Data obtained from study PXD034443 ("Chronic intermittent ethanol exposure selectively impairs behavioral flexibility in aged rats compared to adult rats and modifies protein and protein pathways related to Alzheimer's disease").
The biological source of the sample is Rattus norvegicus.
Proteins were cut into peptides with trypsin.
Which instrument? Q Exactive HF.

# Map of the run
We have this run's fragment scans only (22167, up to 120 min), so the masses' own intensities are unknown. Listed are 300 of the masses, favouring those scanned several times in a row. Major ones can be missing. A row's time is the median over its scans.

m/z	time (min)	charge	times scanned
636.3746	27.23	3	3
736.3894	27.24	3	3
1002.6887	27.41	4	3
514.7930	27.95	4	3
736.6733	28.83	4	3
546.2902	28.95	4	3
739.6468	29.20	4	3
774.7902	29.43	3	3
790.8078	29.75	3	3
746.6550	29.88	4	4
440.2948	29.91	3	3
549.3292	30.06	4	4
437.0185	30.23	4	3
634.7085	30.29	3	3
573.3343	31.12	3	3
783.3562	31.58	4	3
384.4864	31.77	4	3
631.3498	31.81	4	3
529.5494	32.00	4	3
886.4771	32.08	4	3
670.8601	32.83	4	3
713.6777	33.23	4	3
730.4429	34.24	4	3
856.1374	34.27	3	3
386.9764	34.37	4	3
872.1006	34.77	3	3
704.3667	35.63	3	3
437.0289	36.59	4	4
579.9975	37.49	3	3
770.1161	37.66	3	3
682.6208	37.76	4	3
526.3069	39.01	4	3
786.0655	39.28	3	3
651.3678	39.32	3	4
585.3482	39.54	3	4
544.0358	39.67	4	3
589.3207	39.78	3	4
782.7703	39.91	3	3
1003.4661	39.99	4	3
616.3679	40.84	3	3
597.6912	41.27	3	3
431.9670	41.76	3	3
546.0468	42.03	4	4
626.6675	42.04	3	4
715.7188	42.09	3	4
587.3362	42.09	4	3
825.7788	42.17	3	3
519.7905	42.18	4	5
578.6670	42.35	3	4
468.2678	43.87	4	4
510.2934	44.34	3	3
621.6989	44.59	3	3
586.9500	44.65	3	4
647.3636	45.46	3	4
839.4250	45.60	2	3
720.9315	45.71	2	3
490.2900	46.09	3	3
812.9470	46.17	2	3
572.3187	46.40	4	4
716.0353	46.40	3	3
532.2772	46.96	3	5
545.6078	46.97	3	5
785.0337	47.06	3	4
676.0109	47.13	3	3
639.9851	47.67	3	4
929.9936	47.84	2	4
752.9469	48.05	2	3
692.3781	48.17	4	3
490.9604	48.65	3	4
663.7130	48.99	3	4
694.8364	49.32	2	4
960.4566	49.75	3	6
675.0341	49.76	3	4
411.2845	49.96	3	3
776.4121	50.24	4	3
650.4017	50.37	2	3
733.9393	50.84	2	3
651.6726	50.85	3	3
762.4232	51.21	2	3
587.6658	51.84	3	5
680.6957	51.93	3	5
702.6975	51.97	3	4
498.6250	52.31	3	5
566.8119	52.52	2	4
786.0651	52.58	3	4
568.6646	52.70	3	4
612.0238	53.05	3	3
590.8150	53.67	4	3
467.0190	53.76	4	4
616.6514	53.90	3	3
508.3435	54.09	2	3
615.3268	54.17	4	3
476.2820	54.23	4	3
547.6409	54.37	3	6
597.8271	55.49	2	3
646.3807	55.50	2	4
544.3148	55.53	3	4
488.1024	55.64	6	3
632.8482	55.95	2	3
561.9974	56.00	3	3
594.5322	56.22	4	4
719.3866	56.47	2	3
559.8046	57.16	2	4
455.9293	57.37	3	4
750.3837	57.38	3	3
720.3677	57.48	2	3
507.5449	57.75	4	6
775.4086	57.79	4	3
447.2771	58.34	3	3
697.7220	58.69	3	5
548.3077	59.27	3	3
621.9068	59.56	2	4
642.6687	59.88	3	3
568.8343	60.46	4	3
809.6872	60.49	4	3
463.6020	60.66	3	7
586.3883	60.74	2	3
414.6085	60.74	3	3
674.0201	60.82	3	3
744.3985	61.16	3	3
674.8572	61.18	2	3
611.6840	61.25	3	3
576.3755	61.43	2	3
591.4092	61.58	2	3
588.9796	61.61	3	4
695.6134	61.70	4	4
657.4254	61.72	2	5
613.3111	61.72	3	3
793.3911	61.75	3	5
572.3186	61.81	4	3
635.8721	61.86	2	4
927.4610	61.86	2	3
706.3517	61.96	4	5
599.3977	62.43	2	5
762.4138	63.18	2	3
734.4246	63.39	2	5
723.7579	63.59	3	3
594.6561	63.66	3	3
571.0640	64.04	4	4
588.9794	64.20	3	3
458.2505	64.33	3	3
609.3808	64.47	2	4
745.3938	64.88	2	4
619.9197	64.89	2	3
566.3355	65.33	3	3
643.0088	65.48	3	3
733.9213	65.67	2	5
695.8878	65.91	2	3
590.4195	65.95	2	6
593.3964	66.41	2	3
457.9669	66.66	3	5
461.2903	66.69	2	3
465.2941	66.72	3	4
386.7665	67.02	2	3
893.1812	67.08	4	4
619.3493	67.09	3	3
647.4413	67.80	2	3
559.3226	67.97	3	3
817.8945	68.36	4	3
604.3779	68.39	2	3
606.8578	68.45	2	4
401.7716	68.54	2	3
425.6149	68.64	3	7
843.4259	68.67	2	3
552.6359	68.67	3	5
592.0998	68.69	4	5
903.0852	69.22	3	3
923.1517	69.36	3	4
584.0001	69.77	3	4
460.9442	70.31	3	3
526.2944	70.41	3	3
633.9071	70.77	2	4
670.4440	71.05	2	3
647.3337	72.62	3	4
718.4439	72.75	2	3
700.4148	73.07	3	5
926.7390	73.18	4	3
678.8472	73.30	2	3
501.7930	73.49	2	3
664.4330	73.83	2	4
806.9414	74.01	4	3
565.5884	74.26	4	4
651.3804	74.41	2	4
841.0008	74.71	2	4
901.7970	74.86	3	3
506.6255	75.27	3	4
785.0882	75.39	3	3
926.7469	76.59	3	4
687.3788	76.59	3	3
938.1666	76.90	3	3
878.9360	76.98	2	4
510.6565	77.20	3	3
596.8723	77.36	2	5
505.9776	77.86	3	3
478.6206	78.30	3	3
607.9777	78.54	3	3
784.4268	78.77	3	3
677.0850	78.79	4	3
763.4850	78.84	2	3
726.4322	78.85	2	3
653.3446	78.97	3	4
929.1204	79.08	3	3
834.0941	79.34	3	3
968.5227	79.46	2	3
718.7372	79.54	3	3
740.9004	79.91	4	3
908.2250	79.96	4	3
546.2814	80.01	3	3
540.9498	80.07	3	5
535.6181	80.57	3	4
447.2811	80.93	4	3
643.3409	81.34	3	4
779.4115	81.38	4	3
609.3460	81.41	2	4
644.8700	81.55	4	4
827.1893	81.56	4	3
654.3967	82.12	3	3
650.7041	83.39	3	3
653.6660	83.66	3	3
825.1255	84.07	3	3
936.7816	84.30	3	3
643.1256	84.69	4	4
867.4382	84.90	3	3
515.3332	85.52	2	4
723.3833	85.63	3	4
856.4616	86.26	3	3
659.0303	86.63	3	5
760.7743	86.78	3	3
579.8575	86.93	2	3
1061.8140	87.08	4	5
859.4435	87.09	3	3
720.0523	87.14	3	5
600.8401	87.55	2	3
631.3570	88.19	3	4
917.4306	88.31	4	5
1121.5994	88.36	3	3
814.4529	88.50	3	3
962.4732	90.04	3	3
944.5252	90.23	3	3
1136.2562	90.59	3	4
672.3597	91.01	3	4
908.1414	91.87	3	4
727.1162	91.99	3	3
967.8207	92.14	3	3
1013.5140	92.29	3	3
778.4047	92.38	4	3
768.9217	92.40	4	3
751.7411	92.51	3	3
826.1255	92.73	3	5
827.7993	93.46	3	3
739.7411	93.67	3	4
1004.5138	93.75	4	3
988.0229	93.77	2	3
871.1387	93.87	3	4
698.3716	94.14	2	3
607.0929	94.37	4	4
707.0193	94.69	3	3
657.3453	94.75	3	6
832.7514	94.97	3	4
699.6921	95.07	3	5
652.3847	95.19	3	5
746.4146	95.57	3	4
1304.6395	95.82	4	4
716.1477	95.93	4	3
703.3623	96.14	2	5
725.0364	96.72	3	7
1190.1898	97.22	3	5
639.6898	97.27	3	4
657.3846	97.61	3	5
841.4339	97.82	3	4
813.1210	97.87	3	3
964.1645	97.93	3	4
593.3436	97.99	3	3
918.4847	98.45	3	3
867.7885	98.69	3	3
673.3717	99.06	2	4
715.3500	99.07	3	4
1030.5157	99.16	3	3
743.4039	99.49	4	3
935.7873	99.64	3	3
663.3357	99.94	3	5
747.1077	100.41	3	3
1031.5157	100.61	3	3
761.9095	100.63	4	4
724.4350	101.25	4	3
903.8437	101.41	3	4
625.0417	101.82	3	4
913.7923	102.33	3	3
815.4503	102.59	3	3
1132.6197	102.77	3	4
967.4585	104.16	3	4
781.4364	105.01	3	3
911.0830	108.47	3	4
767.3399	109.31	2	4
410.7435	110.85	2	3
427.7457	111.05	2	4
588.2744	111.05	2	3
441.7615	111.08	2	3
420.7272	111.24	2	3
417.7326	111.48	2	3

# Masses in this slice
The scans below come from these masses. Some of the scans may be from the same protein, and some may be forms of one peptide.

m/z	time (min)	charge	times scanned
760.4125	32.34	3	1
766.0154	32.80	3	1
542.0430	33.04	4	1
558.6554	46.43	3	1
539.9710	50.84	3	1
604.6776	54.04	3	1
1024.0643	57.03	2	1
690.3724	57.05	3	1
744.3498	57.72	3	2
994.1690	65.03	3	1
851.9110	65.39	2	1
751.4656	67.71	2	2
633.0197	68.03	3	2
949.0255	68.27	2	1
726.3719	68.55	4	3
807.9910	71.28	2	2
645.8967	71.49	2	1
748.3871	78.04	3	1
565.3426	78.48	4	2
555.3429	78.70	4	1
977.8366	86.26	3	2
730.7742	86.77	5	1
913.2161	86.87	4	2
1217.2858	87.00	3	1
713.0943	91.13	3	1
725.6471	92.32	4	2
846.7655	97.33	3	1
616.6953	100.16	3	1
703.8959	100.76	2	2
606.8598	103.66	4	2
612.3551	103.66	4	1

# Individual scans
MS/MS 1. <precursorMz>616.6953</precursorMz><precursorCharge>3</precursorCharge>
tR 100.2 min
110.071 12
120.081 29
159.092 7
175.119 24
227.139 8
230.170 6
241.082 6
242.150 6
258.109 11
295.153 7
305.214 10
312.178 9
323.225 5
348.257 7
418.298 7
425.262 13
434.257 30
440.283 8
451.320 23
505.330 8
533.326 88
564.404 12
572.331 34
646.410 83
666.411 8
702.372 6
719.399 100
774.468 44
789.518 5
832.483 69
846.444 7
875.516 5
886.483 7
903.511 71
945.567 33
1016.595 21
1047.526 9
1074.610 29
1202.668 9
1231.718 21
Peak identities:
  175.119 y1
  312.178 y2
  425.262 y3
  572.331 y4
  719.399 y5
  832.483 y6
  945.567 y7
  1074.610 y8
  1202.668 y9
  434.257 b1
  533.326 b2
  646.410 b3
  774.468 b4
  903.511 b5
  1016.595 b6
  295.153 y2-NH3
  702.372 y5-NH3
  886.483 b5-NH3
  505.330 a2
  875.516 a5
  242.150 LQ internal
  258.109 QE internal
  110.071 immonium H
  120.081 immonium F
  305.214 intact tag
Best match: [+304.2071]-EVLQELIFFLHR
Match confidence: 0.99

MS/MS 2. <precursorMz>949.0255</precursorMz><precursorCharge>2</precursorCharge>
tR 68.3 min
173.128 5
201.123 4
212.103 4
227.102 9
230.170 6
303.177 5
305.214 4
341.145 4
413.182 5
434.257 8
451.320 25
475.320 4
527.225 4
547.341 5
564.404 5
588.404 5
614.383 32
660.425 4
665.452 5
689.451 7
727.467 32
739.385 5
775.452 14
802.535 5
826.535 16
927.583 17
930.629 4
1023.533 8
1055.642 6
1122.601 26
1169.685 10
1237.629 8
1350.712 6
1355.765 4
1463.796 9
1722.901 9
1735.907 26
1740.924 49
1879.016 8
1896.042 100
Peak identities:
  303.177 y2
  739.385 y6
  1023.533 y9
  1122.601 y10
  1237.629 y11
  1350.712 y12
  1463.796 y13
  434.257 b1
  547.341 b2
  660.425 b3
  775.452 b4
  305.214 intact tag
Best match: [+304.2071]-ELLDVGNIGHLEQR
Match confidence: 0.99

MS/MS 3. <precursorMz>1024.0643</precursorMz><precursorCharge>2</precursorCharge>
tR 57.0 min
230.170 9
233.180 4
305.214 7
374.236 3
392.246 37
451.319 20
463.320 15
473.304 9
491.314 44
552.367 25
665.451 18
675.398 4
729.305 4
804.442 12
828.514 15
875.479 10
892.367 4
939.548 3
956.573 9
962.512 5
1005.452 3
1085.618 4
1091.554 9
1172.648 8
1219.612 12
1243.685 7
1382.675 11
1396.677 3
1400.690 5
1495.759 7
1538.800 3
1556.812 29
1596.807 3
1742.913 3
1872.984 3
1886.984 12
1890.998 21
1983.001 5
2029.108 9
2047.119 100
Peak identities:
  451.319 y1
  552.367 y2
  665.451 y3
  828.514 y4
  956.573 y5
  1085.618 y6
  1172.648 y7
  1243.685 y8
  1556.812 y11
  392.246 b1
  491.314 b2
  675.398 b4
  804.442 b5
  875.479 b6
  962.512 b7
  1091.554 b8
  1219.612 b9
  1382.675 b10
  1495.759 b11
  1596.807 b12
  939.548 y5-NH3
  1538.800 y11-H2O
  473.304 b2-H2O
  463.320 a2
  2047.119 prec
  305.214 intact tag
Best match: [+304.2071]-SVPSEASEQYLTK[+304.2071]
Match confidence: 0.99

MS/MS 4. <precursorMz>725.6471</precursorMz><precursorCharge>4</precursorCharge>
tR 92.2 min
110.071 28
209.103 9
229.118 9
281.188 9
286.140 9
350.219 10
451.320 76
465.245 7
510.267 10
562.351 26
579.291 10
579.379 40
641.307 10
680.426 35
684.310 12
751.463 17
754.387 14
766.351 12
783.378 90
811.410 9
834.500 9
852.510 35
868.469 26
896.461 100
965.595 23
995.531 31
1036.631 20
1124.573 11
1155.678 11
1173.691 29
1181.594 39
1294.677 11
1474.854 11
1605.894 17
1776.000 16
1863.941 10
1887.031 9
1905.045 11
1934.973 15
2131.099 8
Peak identities:
  451.320 y1
  579.379 y2
  680.426 y3
  751.463 y4
  852.510 y5
  965.595 y6
  1036.631 y7
  1173.691 y8
  1474.854 y11
  1605.894 y12
  1776.000 y14
  1905.045 y15
  350.219 b3
  465.245 b4
  579.291 b5
  783.378 b7
  896.461 b8
  995.531 b9
  1124.573 b10
  1181.594 b11
  1294.677 b12
  1863.941 b17
  1934.973 b18
  562.351 y2-NH3
  834.500 y5-H2O
  1155.678 y8-H2O
  1887.031 y15-H2O
  766.351 b7-NH3
  2131.099 b20-H2O
  868.469 a8
  209.103 HA internal
  229.118 VE internal
  286.140 VEG internal
  110.071 immonium H
Best match: VIHDNFGIVEGLMTTVHAITATQK[+304.2071]
Match confidence: 0.99

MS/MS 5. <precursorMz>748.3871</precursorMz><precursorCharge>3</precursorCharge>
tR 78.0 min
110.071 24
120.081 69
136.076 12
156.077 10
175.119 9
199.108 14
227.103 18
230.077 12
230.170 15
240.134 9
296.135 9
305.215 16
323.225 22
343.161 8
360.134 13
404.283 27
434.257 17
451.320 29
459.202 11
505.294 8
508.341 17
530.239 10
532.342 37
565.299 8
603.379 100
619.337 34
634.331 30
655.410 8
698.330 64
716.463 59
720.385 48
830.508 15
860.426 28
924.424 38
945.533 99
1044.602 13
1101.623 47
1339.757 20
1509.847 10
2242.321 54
Peak identities:
  156.077 y1
  360.134 y3
  459.202 y4
  530.239 y5
  698.330 y7
  924.424 y9
  404.283 b1
  532.342 b2
  603.379 b3
  716.463 b4
  830.508 b5
  945.533 b6
  1044.602 b7
  1101.623 b8
  296.135 y3-CH4SO
  634.331 y7-CH4SO
  860.426 y9-CH4SO
  199.108 PE-CO internal
  227.103 PE internal
  230.077 ND internal
  240.134 PAA internal
  343.161 LND internal
  565.299 PEPAAV internal
  110.071 immonium H
  120.081 immonium F
  305.215 intact tag
Best match: [+304.2071]-VQALNDVGFAPEPAAVM[+15.9949]GH
Match confidence: 0.99

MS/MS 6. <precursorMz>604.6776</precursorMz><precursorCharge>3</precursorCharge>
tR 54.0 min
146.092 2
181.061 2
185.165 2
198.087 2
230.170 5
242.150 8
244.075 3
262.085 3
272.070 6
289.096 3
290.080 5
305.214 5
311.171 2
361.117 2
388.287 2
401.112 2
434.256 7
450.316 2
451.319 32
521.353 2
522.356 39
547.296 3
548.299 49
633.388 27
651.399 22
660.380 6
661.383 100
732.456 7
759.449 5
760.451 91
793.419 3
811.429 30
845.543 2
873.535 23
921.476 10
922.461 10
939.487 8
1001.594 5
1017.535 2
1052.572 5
Peak identities:
  451.319 y1
  522.356 y2
  651.399 y3
  811.429 y4
  939.487 y5
  1052.572 y6
  434.256 b1
  548.299 b2
  661.383 b3
  760.451 b4
  873.535 b5
  1001.594 b6
  793.419 y4-H2O
  921.476 y5-H2O
  922.461 y5-NH3
  633.388 a3
  732.456 a4
  845.543 a5
  242.150 IQ internal
  262.085 C[+57.0215]E-CO internal
  272.070 C[+57.0215]E-H2O internal
  289.096 QC[+57.0215] internal
  290.080 C[+57.0215]E internal
  361.117 C[+57.0215]EA internal
  305.214 intact tag
Best match: [+304.2071]-ENIVIQC[+57.0215]EAK[+304.2071]
Match confidence: 0.99

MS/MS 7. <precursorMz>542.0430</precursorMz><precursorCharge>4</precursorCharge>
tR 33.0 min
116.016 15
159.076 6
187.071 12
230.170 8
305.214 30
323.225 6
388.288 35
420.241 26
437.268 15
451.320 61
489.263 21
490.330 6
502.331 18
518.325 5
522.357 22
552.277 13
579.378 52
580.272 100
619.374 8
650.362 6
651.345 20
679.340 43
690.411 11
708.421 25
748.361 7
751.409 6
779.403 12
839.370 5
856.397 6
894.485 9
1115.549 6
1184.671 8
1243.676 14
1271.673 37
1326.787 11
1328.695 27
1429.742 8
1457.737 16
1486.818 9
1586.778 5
Peak identities:
  451.320 y1
  522.357 y2
  579.378 y3
  708.421 y4
  894.485 y6
  1326.787 y7
  1486.818 y8
  420.241 b1
  580.272 b2
  679.340 b3
  839.370 b4
  1271.673 b5
  1328.695 b6
  1457.737 b7
  1586.778 b8
  690.411 y4-H2O
  552.277 a2
  651.345 a3
  1243.676 a5
  1429.742 a7
  159.076 GE-CO internal
  187.071 GE internal
  490.330 K[+304.2071]G internal
  619.374 K[+304.2071]GE internal
  650.362 C[+57.0215]K[+304.2071]G internal
  779.403 C[+57.0215]K[+304.2071]GE internal
  305.214 intact tag
Best match: [+304.2071]-DC[+57.0215]VC[+57.0215]K[+304.2071]GEEGAK[+304.2071]
Match confidence: 0.99

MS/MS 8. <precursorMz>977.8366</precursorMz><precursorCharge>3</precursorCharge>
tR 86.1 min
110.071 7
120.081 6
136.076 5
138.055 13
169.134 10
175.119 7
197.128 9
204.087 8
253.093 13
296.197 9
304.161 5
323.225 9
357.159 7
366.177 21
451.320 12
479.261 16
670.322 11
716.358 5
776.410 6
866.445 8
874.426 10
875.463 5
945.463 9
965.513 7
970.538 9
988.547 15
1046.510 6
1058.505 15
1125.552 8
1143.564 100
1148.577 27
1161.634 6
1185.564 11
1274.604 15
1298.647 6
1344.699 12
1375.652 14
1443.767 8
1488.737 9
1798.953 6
Peak identities:
  175.119 y1
  304.161 y2
  716.358 y6
  874.426 y8
  945.463 y9
  1046.510 y10
  1143.564 y11
  1274.604 y12
  1375.652 y13
  1488.737 y14
  253.093 b2
  366.177 b3
  479.261 b4
  875.463 b8
  988.547 b9
  1148.577 b10
  1344.699 b12
  1443.767 b13
  1125.552 y11-H2O
  970.538 b9-H2O
  169.134 PV-CO internal
  197.128 PV internal
  296.197 PVV internal
  357.159 C[+57.0215]PV internal
  670.322 PPTTIC[+57.0215] internal
  110.071 immonium H
Best match: DHILPPTTIC[+57.0215]PVVLTMPTAGTSVPEER
Match confidence: 0.99

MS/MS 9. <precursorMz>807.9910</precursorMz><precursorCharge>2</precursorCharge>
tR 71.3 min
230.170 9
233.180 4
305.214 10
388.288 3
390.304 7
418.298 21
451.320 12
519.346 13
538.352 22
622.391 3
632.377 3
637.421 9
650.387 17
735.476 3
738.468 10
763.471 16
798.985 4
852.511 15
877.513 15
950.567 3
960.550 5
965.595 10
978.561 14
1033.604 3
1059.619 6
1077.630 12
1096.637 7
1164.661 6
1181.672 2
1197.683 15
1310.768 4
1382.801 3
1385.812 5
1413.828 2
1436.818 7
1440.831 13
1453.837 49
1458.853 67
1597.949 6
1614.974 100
Peak identities:
  451.320 y1
  538.352 y2
  637.421 y3
  738.468 y4
  852.511 y5
  965.595 y6
  1096.637 y7
  1197.683 y8
  418.298 b1
  519.346 b2
  650.387 b3
  763.471 b4
  877.513 b5
  978.561 b6
  1077.630 b7
  1164.661 b8
  632.377 b3-H2O
  960.550 b6-H2O
  1059.619 b7-H2O
  390.304 a1
  622.391 a3
  735.476 a4
  950.567 a6
  798.985 prec-H2O 2+
  1614.974 prec
  305.214 intact tag
Best match: [+304.2071]-LTMLNTVSK[+304.2071]
Match confidence: 0.99

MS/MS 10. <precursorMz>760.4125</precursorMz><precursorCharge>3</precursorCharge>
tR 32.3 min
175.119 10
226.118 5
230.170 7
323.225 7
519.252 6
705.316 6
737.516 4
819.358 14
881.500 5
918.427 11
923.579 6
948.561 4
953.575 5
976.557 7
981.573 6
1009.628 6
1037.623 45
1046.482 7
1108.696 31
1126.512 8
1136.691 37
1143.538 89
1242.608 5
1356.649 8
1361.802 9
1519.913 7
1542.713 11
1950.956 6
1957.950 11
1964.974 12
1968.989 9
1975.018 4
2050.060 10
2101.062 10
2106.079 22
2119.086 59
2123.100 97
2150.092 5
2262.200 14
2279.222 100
Peak identities:
  175.119 y1
  519.252 y4
  705.316 y6
  819.358 y7
  918.427 y8
  1046.482 y9
  1143.538 y10
  1242.608 y11
  1356.649 y12
  1542.713 y14
  737.516 b1
  923.579 b3
  1037.623 b4
  1136.691 b5
  1361.802 b7
  1126.512 y10-NH3
  1009.628 a4
  1108.696 a5
  2279.222 prec
Best match: [+304.2071]-K[+304.2071]GENVPQVNGENTER
Match confidence: 0.99

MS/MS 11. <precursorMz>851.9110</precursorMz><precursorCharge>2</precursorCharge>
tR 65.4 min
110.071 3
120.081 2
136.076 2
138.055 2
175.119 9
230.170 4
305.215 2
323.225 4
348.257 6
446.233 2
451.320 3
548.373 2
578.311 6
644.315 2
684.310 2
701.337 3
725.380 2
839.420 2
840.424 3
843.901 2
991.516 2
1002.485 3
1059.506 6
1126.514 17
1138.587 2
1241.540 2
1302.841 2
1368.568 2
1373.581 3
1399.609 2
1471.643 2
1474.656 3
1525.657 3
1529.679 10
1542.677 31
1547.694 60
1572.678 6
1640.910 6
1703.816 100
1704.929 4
Peak identities:
  175.119 y1
  644.315 y5
  701.337 y6
  578.311 b3
  725.380 b4
  839.420 b5
  1002.485 b6
  1059.506 b7
  684.310 y6-NH3
  120.081 immonium F
  136.076 immonium Y
  305.215 intact tag
Best match: [+304.2071]-GTDFNYGPWADR
Match confidence: 0.90

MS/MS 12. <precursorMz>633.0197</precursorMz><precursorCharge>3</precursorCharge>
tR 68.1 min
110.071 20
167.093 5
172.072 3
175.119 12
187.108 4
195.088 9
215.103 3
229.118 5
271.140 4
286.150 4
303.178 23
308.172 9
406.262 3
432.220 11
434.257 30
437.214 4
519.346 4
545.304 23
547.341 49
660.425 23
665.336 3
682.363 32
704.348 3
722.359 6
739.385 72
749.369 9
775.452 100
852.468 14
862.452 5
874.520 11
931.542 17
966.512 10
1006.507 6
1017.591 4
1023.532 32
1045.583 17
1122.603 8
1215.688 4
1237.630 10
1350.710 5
Same neutral mass as scan 2, at another charge and at about the same time. Recurring here: that scan's b3, b4, y2, y6, y9, y10, y11 and y12.
Peak identities:
  175.119 y1
  303.178 y2
  432.220 y3
  545.304 y4
  682.363 y5
  739.385 y6
  852.468 y7
  966.512 y8
  1023.532 y9
  1122.603 y10
  1237.630 y11
  1350.710 y12
  434.257 b1
  547.341 b2
  660.425 b3
  775.452 b4
  874.520 b5
  931.542 b6
  1045.583 b7
  1215.688 b9
  286.150 y2-NH3
  665.336 y5-NH3
  722.359 y6-NH3
  1006.507 y9-NH3
  406.262 a1
  519.346 a2
  1017.591 a7
  167.093 GH-CO internal
  172.072 GN internal
  187.108 DV-CO internal
  195.088 GH internal
  215.103 DV internal
  229.118 LD internal
  271.140 VGN internal
  308.172 IGH internal
  437.214 GHLE internal
  110.071 immonium H
Best match: [+304.2071]-ELLDVGNIGHLEQR
Match confidence: 0.99

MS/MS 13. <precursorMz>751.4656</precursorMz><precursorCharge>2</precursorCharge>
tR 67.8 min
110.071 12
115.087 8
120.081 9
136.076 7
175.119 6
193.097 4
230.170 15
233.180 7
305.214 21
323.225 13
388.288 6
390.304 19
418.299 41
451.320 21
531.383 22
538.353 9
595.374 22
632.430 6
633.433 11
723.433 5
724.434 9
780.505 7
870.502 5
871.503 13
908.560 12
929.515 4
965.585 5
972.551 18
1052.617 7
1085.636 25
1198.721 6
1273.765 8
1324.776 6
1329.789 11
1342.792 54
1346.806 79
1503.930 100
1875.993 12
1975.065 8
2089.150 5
Peak identities:
  451.320 y1
  538.353 y2
  595.374 y3
  723.433 y4
  870.502 y5
  418.299 b1
  531.383 b2
  632.430 b3
  390.304 a1
  120.081 immonium F
  305.214 intact tag
Best match: [+304.2071]-ILTFQGSK[+304.2071]
Match confidence: 0.99

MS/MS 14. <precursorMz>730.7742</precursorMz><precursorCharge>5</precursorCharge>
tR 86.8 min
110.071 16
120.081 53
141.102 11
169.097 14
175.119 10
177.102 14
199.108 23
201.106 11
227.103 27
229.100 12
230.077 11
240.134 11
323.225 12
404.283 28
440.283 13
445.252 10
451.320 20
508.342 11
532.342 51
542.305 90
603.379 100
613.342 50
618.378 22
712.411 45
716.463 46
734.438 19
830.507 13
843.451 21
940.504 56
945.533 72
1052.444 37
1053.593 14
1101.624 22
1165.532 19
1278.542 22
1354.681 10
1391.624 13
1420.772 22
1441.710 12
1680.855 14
Compared with scan 5, this peptide measures about 1406.70 Da heavier. Recurring here: that scan's b1, b2, b3, b4, b5, b6 and b8.
Peak identities:
  175.119 y1
  445.252 y4
  542.305 y5
  613.342 y6
  712.411 y7
  843.451 y8
  940.504 y9
  1053.593 y10
  1354.681 y13
  1441.710 y14
  404.283 b1
  532.342 b2
  603.379 b3
  716.463 b4
  830.507 b5
  945.533 b6
  1101.624 b8
  141.102 AP-CO internal
  169.097 AP internal
  199.108 PE-CO internal
  201.106 PM-CO internal
  227.103 PE internal
  229.100 PM internal
  230.077 ND internal
  240.134 PAA internal
  110.071 immonium H
  120.081 immonium F
Best match: [+304.2071]-VQALNDVGFAPEPAAVMGHSGEDLPMVAPGNVR
Match confidence: 0.99

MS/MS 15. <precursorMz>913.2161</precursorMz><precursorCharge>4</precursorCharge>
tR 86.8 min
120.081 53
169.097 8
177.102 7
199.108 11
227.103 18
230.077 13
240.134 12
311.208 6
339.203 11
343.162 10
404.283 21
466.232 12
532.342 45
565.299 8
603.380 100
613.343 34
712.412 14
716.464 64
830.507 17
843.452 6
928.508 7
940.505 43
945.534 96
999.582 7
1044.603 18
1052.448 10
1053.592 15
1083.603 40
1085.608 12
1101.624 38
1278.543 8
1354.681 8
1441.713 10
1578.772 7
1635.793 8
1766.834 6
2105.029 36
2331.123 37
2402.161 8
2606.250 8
Same neutral mass as scan 14, at another charge and at about the same time. Recurring here: scan 14's b8, y6, y7, y8, y9, y10, y13 and y14.
Peak identities:
  613.343 y6
  712.412 y7
  843.452 y8
  940.505 y9
  1053.592 y10
  1354.681 y13
  1441.713 y14
  1578.772 y15
  1635.793 y16
  1766.834 y17
  2105.029 y21
  2331.123 y23
  2402.161 y24
  2606.250 y26
  404.283 b1
  532.342 b2
  603.380 b3
  716.464 b4
  830.507 b5
  945.534 b6
  1044.603 b7
  1101.624 b8
  928.508 b6-NH3
  1083.603 b8-H2O
  169.097 AP internal
  199.108 PE-CO internal
  227.103 PE internal
  230.077 ND internal
  240.134 PAA internal
  339.203 PAAV internal
  343.162 LND internal
  466.232 PEPAA internal
  565.299 PEPAAV internal
  120.081 immonium F
Best match: [+304.2071]-VQALNDVGFAPEPAAVMGHSGEDLPMVAPGNVR
Match confidence: 0.99

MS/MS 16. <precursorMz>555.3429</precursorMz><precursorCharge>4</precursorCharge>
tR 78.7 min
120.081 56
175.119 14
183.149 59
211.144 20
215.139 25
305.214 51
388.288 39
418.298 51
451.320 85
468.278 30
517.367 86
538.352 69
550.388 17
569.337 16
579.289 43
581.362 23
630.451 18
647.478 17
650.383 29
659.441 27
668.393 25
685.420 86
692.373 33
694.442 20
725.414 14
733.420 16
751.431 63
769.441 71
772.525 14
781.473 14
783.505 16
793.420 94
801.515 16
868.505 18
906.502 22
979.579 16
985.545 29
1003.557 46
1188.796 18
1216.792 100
Peak identities: nothing assigned
Best match: unidentified

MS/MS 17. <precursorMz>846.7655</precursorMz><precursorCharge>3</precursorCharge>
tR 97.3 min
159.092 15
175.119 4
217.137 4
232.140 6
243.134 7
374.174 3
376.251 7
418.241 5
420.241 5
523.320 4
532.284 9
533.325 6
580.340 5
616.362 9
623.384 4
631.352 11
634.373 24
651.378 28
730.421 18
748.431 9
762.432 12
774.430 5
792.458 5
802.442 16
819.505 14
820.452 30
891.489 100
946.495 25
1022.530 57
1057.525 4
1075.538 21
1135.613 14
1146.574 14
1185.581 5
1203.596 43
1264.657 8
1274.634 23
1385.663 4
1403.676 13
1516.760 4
Peak identities:
  175.119 y1
  232.140 y2
  418.241 y4
  532.284 y5
  631.352 y6
  730.421 y7
  946.495 y9
  1075.538 y10
  1146.574 y11
  1203.596 y12
  1274.634 y13
  1403.676 y14
  1516.760 y15
  420.241 b1
  533.325 b2
  634.373 b3
  820.452 b4
  891.489 b5
  1022.530 b6
  1135.613 b7
  1264.657 b8
  1057.525 y10-H2O
  1185.581 y12-H2O
  1385.663 y14-H2O
  616.362 b3-H2O
  802.442 b4-H2O
  792.458 a4
  243.134 LE internal
  374.174 MLE internal
  159.092 immonium W
Best match: [+304.2071]-DITWAMLEAGAETDVVNSVGR
Match confidence: 0.99

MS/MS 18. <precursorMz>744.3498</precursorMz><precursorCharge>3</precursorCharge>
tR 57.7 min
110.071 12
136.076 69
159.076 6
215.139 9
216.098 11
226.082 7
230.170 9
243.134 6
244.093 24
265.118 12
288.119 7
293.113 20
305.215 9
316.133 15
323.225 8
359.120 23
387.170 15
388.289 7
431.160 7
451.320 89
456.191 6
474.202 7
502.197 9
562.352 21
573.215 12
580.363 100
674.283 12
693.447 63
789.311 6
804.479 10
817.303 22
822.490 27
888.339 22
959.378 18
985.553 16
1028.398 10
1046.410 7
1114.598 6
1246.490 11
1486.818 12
Peak identities:
  451.320 y1
  580.363 y2
  693.447 y3
  822.490 y4
  985.553 y5
  1114.598 y6
  244.093 b2
  359.120 b3
  573.215 b5
  817.303 b7
  888.339 b8
  959.378 b9
  1046.410 b10
  1246.490 b12
  562.352 y2-H2O
  804.479 y4-H2O
  226.082 b2-H2O
  1028.398 b10-H2O
  216.098 a2
  789.311 a7
  159.076 AS internal
  215.139 EL-CO internal
  243.134 EL internal
  265.118 EY-CO internal
  288.119 SAE internal
  293.113 EY internal
  316.133 PM[+15.9949]A internal
  387.170 PM[+15.9949]AA internal
  431.160 DPM[+15.9949]A internal
  474.202 PM[+15.9949]AAS internal
  136.076 immonium Y
  305.215 intact tag
Best match: NEDVDPM[+15.9949]AASAEYELEK[+304.2071]
Match confidence: 0.85
Other candidates: NEDVDP[+15.9949]MAASAEYELEK[+304.2071] (0.10)

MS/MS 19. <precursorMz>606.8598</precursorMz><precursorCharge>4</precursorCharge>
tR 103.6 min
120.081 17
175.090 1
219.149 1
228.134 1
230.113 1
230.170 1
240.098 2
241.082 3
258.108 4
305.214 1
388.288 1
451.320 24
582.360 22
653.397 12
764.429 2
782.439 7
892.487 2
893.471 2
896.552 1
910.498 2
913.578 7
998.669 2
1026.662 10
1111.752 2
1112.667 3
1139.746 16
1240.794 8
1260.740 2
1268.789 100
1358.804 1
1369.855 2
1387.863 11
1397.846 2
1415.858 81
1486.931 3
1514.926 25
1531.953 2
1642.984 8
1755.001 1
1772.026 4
Peak identities:
  451.320 y1
  582.360 y2
  653.397 y3
  782.439 y4
  910.498 y5
  913.578 b5
  1026.662 b6
  1139.746 b7
  1268.789 b8
  1415.858 b9
  1514.926 b10
  1642.984 b11
  1772.026 b12
  764.429 y4-H2O
  892.487 y5-H2O
  893.471 y5-NH3
  896.552 b5-NH3
  1397.846 b9-H2O
  1755.001 b12-NH3
  998.669 a6
  1111.752 a7
  1240.794 a8
  1387.863 a9
  1486.931 a10
  228.134 VQ internal
  230.113 QE-CO internal
  240.098 QE-H2O internal
  258.108 QE internal
  120.081 immonium F
  305.214 intact tag
Best match: [+304.2071]-RLPLEILEFVQEAMK[+304.2071]
Match confidence: 0.99

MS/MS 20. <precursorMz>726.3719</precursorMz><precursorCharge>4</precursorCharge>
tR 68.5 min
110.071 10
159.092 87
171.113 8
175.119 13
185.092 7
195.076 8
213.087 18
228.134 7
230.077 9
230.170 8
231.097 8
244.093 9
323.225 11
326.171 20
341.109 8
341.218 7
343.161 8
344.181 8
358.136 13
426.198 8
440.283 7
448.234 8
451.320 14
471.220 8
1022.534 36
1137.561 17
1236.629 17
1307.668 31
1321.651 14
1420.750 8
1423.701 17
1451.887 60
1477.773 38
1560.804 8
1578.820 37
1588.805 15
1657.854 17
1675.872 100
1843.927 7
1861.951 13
Peak identities: nothing assigned
Best match: unknown

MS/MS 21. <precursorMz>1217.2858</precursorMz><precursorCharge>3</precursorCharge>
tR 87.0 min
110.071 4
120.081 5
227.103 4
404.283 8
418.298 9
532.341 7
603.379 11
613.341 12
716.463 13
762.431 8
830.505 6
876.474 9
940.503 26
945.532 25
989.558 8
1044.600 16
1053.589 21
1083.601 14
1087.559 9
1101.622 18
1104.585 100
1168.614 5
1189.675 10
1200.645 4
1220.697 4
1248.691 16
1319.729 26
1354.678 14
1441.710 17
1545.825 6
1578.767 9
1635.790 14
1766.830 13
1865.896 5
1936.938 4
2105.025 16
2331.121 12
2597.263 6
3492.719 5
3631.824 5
The same neutral mass as scan 15, at another charge and at about the same time. Shared peaks include that scan's y10, y13, y14, y15, y16, y17, y21 and y23.
Peak identities:
  613.341 y6
  940.503 y9
  1053.589 y10
  1168.614 y11
  1354.678 y13
  1441.710 y14
  1578.767 y15
  1635.790 y16
  1766.830 y17
  1865.896 y18
  1936.938 y19
  2105.025 y21
  2331.121 y23
  404.283 b1
  532.341 b2
  603.379 b3
  716.463 b4
  830.505 b5
  945.532 b6
  1044.600 b7
  1101.622 b8
  1248.691 b9
  1319.729 b10
  1545.825 b12
  2597.263 b23
  1083.601 b8-H2O
  1220.697 a9
  227.103 PE internal
  110.071 immonium H
  120.081 immonium F
Best match: [+304.2071]-VQALNDVGFAPEPAAVMGHSGEDLPMVAPGNVR
Match confidence: 0.99

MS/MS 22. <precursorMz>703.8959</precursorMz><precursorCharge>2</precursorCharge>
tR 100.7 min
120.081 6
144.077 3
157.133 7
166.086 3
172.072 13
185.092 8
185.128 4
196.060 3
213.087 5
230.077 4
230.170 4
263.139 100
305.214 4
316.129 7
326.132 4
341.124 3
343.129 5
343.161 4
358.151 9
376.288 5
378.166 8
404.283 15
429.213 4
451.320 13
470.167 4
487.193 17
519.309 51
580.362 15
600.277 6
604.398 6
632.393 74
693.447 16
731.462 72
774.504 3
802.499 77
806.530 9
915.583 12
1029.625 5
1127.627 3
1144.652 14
Peak identities:
  166.086 y1
  263.139 y2
  378.166 y3
  404.283 b1
  519.309 b2
  632.393 b3
  731.462 b4
  802.499 b5
  915.583 b6
  1029.625 b7
  1144.652 b8
  1127.627 b8-NH3
  376.288 a1
  604.398 a3
  774.504 a5
  157.133 AI-CO internal
  185.092 DP-CO internal
  185.128 AI internal
  213.087 DP internal
  230.077 ND internal
  343.161 IND internal
  120.081 immonium F
  305.214 intact tag
Best match: [+304.2071]-VDIVAINDPF
Match confidence: 0.99

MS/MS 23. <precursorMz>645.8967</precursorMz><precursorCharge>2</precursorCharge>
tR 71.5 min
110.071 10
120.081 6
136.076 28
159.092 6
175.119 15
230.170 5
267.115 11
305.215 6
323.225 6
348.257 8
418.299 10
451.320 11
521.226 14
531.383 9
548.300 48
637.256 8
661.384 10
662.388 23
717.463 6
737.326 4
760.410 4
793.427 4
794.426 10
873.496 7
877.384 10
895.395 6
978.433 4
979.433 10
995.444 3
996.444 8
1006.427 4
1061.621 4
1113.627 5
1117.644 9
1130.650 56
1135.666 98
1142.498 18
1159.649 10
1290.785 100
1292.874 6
Peak identities:
  175.119 y1
  760.410 y6
  873.496 y7
  418.299 b1
  531.383 b2
  717.463 b3
  1290.785 prec
  159.092 immonium W
  305.215 intact tag
Best match: [+304.2071]-LLWQTAVR
Match confidence: 0.90

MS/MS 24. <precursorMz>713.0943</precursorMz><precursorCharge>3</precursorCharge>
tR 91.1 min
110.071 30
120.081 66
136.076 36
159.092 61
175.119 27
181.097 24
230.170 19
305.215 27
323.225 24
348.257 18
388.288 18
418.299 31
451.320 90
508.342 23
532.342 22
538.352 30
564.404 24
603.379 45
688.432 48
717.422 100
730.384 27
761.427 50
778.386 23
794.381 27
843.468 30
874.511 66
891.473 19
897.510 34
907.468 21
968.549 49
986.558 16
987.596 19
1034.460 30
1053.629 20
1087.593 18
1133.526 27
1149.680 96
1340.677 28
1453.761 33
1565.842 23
Peak identities:
  451.320 y1
  564.404 y2
  1053.629 y6
  761.427 b4
  874.511 b5
  987.596 b6
  136.076 immonium Y
  159.092 immonium W
  305.215 intact tag
Best match: [+304.2071]-GNVWLIPPQTYLK[+304.2071]
Match confidence: 0.99

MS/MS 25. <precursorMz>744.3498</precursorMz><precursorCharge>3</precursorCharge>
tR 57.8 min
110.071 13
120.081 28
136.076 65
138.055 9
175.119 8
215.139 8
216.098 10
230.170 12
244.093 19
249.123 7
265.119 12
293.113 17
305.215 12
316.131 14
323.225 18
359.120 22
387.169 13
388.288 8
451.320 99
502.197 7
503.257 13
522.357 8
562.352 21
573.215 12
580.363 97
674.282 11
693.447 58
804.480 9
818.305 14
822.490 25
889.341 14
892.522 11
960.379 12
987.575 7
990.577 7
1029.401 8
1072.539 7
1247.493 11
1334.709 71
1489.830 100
Same precursor as scan 18 and at about the same time. Shared peaks include scan 18's b2, b3, b5, y1, y2, y3 and y4.
Peak identities:
  451.320 y1
  580.363 y2
  693.447 y3
  822.490 y4
  244.093 b2
  359.120 b3
  573.215 b5
  562.352 y2-H2O
  804.480 y4-H2O
  216.098 a2
  265.119 EY-CO internal
  293.113 EY internal
  316.131 PM[+15.9949]A internal
  387.169 PM[+15.9949]AA internal
  136.076 immonium Y
  305.215 intact tag
Best match: NEDVDPM[+15.9949]AASAEYELEK[+304.2071]
Match confidence: 0.80
Other candidates: NEDVDP[+15.9949]MAASAEYELEK[+304.2071] (0.10)

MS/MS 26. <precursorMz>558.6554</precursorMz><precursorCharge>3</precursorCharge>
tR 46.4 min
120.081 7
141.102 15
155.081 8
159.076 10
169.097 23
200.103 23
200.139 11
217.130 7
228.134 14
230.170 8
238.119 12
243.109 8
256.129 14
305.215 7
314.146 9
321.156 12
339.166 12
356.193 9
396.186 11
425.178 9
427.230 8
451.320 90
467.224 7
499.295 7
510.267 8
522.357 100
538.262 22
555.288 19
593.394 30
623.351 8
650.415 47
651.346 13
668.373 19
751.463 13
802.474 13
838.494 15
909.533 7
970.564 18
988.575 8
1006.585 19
Peak identities:
  451.320 y1
  522.357 y2
  593.394 y3
  650.415 y4
  751.463 y5
  838.494 y6
  909.533 y7
  1006.585 y8
  200.103 b3
  555.288 b6
  668.373 b7
  988.575 y8-H2O
  425.178 b5-NH3
  538.262 b6-NH3
  651.346 b7-NH3
  141.102 PA-CO internal
  159.076 AS internal
  169.097 PA internal
  200.139 NI-CO internal
  228.134 NI internal
  238.119 PAS-H2O internal
  243.109 QN internal
  256.129 PAS internal
  314.146 AQN internal
  356.193 QNI internal
  427.230 AQNI internal
  305.215 intact tag
Best match: GAAQNIIPASTGAAK[+304.2071]
Match confidence: 0.99

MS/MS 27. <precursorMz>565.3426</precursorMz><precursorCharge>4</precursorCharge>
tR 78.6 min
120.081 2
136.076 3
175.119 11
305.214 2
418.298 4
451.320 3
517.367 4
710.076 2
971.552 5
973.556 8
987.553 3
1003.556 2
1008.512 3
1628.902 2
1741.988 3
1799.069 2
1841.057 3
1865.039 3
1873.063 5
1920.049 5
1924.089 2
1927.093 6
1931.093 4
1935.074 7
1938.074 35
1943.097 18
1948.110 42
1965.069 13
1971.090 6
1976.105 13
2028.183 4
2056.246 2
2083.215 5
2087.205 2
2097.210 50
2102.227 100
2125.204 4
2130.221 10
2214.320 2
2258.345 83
Peak identities:
  175.119 y1
  1628.902 y11
  1741.988 y12
  1841.057 y13
  418.298 b1
  517.367 b2
  1008.512 y8-NH3
  2258.345 prec
  120.081 immonium F
  305.214 intact tag
Best match: [+304.2071]-LVINGK[+304.2071]PITIFQER + a sodium ion in place of a proton (+21.982 Da) (site open)
Match confidence: 0.40

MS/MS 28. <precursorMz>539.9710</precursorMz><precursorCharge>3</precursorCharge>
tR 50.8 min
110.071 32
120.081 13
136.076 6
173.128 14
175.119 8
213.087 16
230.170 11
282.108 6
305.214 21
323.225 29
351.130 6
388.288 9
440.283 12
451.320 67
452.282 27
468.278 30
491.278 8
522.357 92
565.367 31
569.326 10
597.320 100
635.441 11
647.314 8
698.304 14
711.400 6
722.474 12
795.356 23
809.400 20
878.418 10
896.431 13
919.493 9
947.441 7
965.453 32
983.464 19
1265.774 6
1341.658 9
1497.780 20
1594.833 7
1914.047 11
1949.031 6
Peak identities:
  451.320 y1
  522.357 y2
  635.441 y3
  722.474 y4
  468.278 b1
  597.320 b2
  809.400 b4
  896.431 b5
  983.464 b6
  878.418 b5-H2O
  965.453 b6-H2O
  440.283 a1
  569.326 a2
  213.087 PN[+0.9840] internal
  136.076 immonium Y
  305.214 intact tag
Best match: [+304.2071]-YEPN[+0.9840]SSLAK[+304.2071]
Match confidence: 0.95

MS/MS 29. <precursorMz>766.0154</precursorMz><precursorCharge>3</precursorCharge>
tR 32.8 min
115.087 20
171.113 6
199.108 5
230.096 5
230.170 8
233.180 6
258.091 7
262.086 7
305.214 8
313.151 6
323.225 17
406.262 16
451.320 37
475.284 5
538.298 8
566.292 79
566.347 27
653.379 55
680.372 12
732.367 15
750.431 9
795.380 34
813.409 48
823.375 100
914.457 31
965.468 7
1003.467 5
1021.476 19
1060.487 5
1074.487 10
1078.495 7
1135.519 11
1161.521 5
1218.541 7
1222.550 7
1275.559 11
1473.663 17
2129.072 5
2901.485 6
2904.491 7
Peak identities:
  451.320 y1
  566.347 y2
  653.379 y3
  813.409 y4
  914.457 y5
  1074.487 y6
  1161.521 y7
  1218.541 y8
  1275.559 y9
  1473.663 y11
  406.262 b1
  566.292 b2
  823.375 b4
  1021.476 b6
  1078.495 b7
  1135.519 b8
  1222.550 b9
  1003.467 b6-H2O
  1060.487 b7-H2O
  538.298 a2
  795.380 a4
  171.113 PT-CO internal
  199.108 PT internal
  230.096 C[+57.0215]P-CO internal
  258.091 C[+57.0215]P internal
  262.086 C[+57.0215]T internal
  313.151 PTGG internal
  305.214 intact tag
Best match: [+304.2071]-TC[+57.0215]PC[+57.0215]PTGGSC[+57.0215]TC[+57.0215]SDK[+304.2071]
Match confidence: 0.99

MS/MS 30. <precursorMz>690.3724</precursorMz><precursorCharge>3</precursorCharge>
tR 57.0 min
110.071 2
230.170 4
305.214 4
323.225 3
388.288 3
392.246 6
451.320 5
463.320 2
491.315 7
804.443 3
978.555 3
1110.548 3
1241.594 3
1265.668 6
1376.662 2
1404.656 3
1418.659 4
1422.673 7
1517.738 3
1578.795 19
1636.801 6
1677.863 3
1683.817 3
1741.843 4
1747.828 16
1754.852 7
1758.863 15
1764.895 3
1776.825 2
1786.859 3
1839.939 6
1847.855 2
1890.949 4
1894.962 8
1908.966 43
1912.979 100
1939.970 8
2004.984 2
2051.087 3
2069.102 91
Peak identities:
  451.320 y1
  1265.668 y8
  1578.795 y11
  1677.863 y12
  392.246 b1
  491.315 b2
  804.443 b5
  1241.594 b9
  1404.656 b10
  1517.738 b11
  463.320 a2
  1376.662 a10
  2069.102 prec
  305.214 intact tag
Best match: [+304.2071]-SVPSEASEQYLTK[+304.2071], carrying a sodium ion in place of a proton (+21.982 Da) at an undetermined site
Match confidence: 0.40

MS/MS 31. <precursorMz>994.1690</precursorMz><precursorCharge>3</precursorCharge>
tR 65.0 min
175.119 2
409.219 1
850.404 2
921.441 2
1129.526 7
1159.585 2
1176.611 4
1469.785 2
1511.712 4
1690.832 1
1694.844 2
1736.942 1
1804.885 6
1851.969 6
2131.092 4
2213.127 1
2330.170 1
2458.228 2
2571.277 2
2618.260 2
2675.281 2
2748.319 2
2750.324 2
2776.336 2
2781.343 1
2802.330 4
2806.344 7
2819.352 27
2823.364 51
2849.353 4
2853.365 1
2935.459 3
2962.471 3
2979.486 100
Peak identities:
  175.119 y1
  409.219 y3
  1129.526 y9
  1511.712 y13
  1804.885 y16
  2131.092 y19
  850.404 b6
  921.441 b7
  1176.611 b9
  1469.785 b12
  1736.942 b15
  1851.969 b16
  1159.585 b9-NH3
Best match: [+304.2071]-GC[+57.0215]GAAEAVRPPVPAVDFTNTQEAYR
Match confidence: 0.90

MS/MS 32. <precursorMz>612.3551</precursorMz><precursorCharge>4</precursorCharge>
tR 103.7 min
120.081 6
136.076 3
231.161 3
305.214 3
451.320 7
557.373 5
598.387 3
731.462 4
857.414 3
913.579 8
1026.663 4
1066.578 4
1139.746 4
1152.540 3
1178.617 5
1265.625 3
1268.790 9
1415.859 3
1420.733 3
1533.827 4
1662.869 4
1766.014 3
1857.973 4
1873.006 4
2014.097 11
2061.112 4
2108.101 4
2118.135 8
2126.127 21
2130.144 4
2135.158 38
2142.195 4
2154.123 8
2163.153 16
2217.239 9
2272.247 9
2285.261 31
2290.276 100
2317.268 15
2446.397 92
Peak identities:
  451.320 y1
  1178.617 y7
  1420.733 y9
  1533.827 y10
  1662.869 y11
  1873.006 y13
  231.161 b1 2+
  913.579 b5
  1026.663 b6
  1139.746 b7
  1268.790 b8
  1415.859 b9
  557.373 b2-NH3
  2446.397 prec
  120.081 immonium F
  305.214 intact tag
Best match: [+304.2071]-RLPLEILEFVQEAMK[+304.2071], carrying a sodium ion in place of a proton (+21.982 Da) at an undetermined site
Match confidence: 0.40

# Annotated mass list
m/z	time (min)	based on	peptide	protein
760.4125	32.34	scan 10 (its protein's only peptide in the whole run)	[+304.2071]-K[+304.2071]GENVPQVNGENTER	Rbm16 (rests on one peptide)
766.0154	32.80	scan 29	[+304.2071]-TC[+57.0215]PC[+57.0215]PTGGSC[+57.0215]TC[+57.0215]SDK[+304.2071]	Mt3
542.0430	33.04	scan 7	[+304.2071]-DC[+57.0215]VC[+57.0215]K[+304.2071]GEEGAK[+304.2071]	Mt3
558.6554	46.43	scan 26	GAAQNIIPASTGAAK[+304.2071]	Gapdh
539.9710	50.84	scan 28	[+304.2071]-YEPN[+0.9840]SSLAK[+304.2071]	Plcb1
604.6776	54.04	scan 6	[+304.2071]-ENIVIQC[+57.0215]EAK[+304.2071]	Nrcam
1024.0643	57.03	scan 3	[+304.2071]-SVPSEASEQYLTK[+304.2071]	Nrcam
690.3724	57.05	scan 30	[+304.2071]-SVPSEASEQYLTK[+304.2071] + a sodium ion in place of a proton (+21.982 Da) (site open) (only a guess)	Nrcam, if the peptide is right
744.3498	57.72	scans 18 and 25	NEDVDPM[+15.9949]AASAEYELEK[+304.2071] (site uncertain)	Ppp1r9b
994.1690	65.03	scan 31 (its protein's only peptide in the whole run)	[+304.2071]-GC[+57.0215]GAAEAVRPPVPAVDFTNTQEAYR	Prodh (rests on one peptide)
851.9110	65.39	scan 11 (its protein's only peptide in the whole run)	[+304.2071]-GTDFNYGPWADR	Bltp1 (rests on one peptide)
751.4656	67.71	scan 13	[+304.2071]-ILTFQGSK[+304.2071]	Nrcam
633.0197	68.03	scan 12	[+304.2071]-ELLDVGNIGHLEQR	Plcb1
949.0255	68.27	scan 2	[+304.2071]-ELLDVGNIGHLEQR	Plcb1
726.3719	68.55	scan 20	no label	-
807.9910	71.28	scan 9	[+304.2071]-LTMLNTVSK[+304.2071]	Sh3gl1
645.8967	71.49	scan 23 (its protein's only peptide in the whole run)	[+304.2071]-LLWQTAVR	Adcy8 (rests on one peptide)
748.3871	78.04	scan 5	[+304.2071]-VQALNDVGFAPEPAAVM[+15.9949]GH	Nrcam
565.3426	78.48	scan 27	[+304.2071]-LVINGK[+304.2071]PITIFQER with a sodium ion in place of a proton (+21.982 Da) (unlocalised) (only a guess)	Gapdh, if the peptide is right
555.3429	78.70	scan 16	no label	-
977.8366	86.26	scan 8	DHILPPTTIC[+57.0215]PVVLTMPTAGTSVPEER	Dgkb
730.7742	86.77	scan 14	[+304.2071]-VQALNDVGFAPEPAAVMGHSGEDLPMVAPGNVR	Nrcam
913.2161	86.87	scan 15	[+304.2071]-VQALNDVGFAPEPAAVMGHSGEDLPMVAPGNVR	Nrcam
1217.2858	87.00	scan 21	[+304.2071]-VQALNDVGFAPEPAAVMGHSGEDLPMVAPGNVR	Nrcam
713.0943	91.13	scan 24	[+304.2071]-GNVWLIPPQTYLK[+304.2071]	Cul7
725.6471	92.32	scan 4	VIHDNFGIVEGLMTTVHAITATQK[+304.2071]	Gapdh
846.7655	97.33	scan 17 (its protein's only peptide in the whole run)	[+304.2071]-DITWAMLEAGAETDVVNSVGR	Ankmy2 (rests on one peptide)
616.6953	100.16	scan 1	[+304.2071]-EVLQELIFFLHR	Cul7
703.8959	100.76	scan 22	[+304.2071]-VDIVAINDPF	Gapdh
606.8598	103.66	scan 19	[+304.2071]-RLPLEILEFVQEAMK[+304.2071]	Plcb1
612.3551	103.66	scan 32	[+304.2071]-RLPLEILEFVQEAMK[+304.2071] with a sodium ion in place of a proton (+21.982 Da); the site is not settled (only a guess)	Plcb1, if the peptide is right

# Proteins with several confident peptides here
- Scans 1 and 24: 2 peptides of Cullin-7 (Cul7, D3ZEF4). These scans cover residues 700-711 and 1533-1545 of its 1692 residues.
- Scans 2, 12, 19 and 28: 3 peptides of 1-phosphatidylinositol 4,5-bisphosphate phosphodiesterase beta-1 (Plcb1, P10687). These scans cover residues 88-101, 278-286 and 1156-1170 of its 1216 residues. Scan 32 may belong here too.
- Scans 3, 5, 6, 13, 14, 15 and 21: 5 peptides of Neuronal cell adhesion molecule (Nrcam, P97686). These scans cover residues 62-71, 730-742, 821-853 and 903-910 of its 1214 residues. Scan 30 may belong here too.
- Scans 4, 22 and 26: 3 peptides of Glyceraldehyde-3-phosphate dehydrogenase (Gapdh, P04797). These scans cover residues 26-35, 161-184 and 199-213 of its 333 residues. Scan 27 may belong here too.
- Scans 7 and 29: 2 peptides of Metallothionein-3 (Mt3, P37361). These scans cover residues 5-19 and 48-58 of its 66 residues.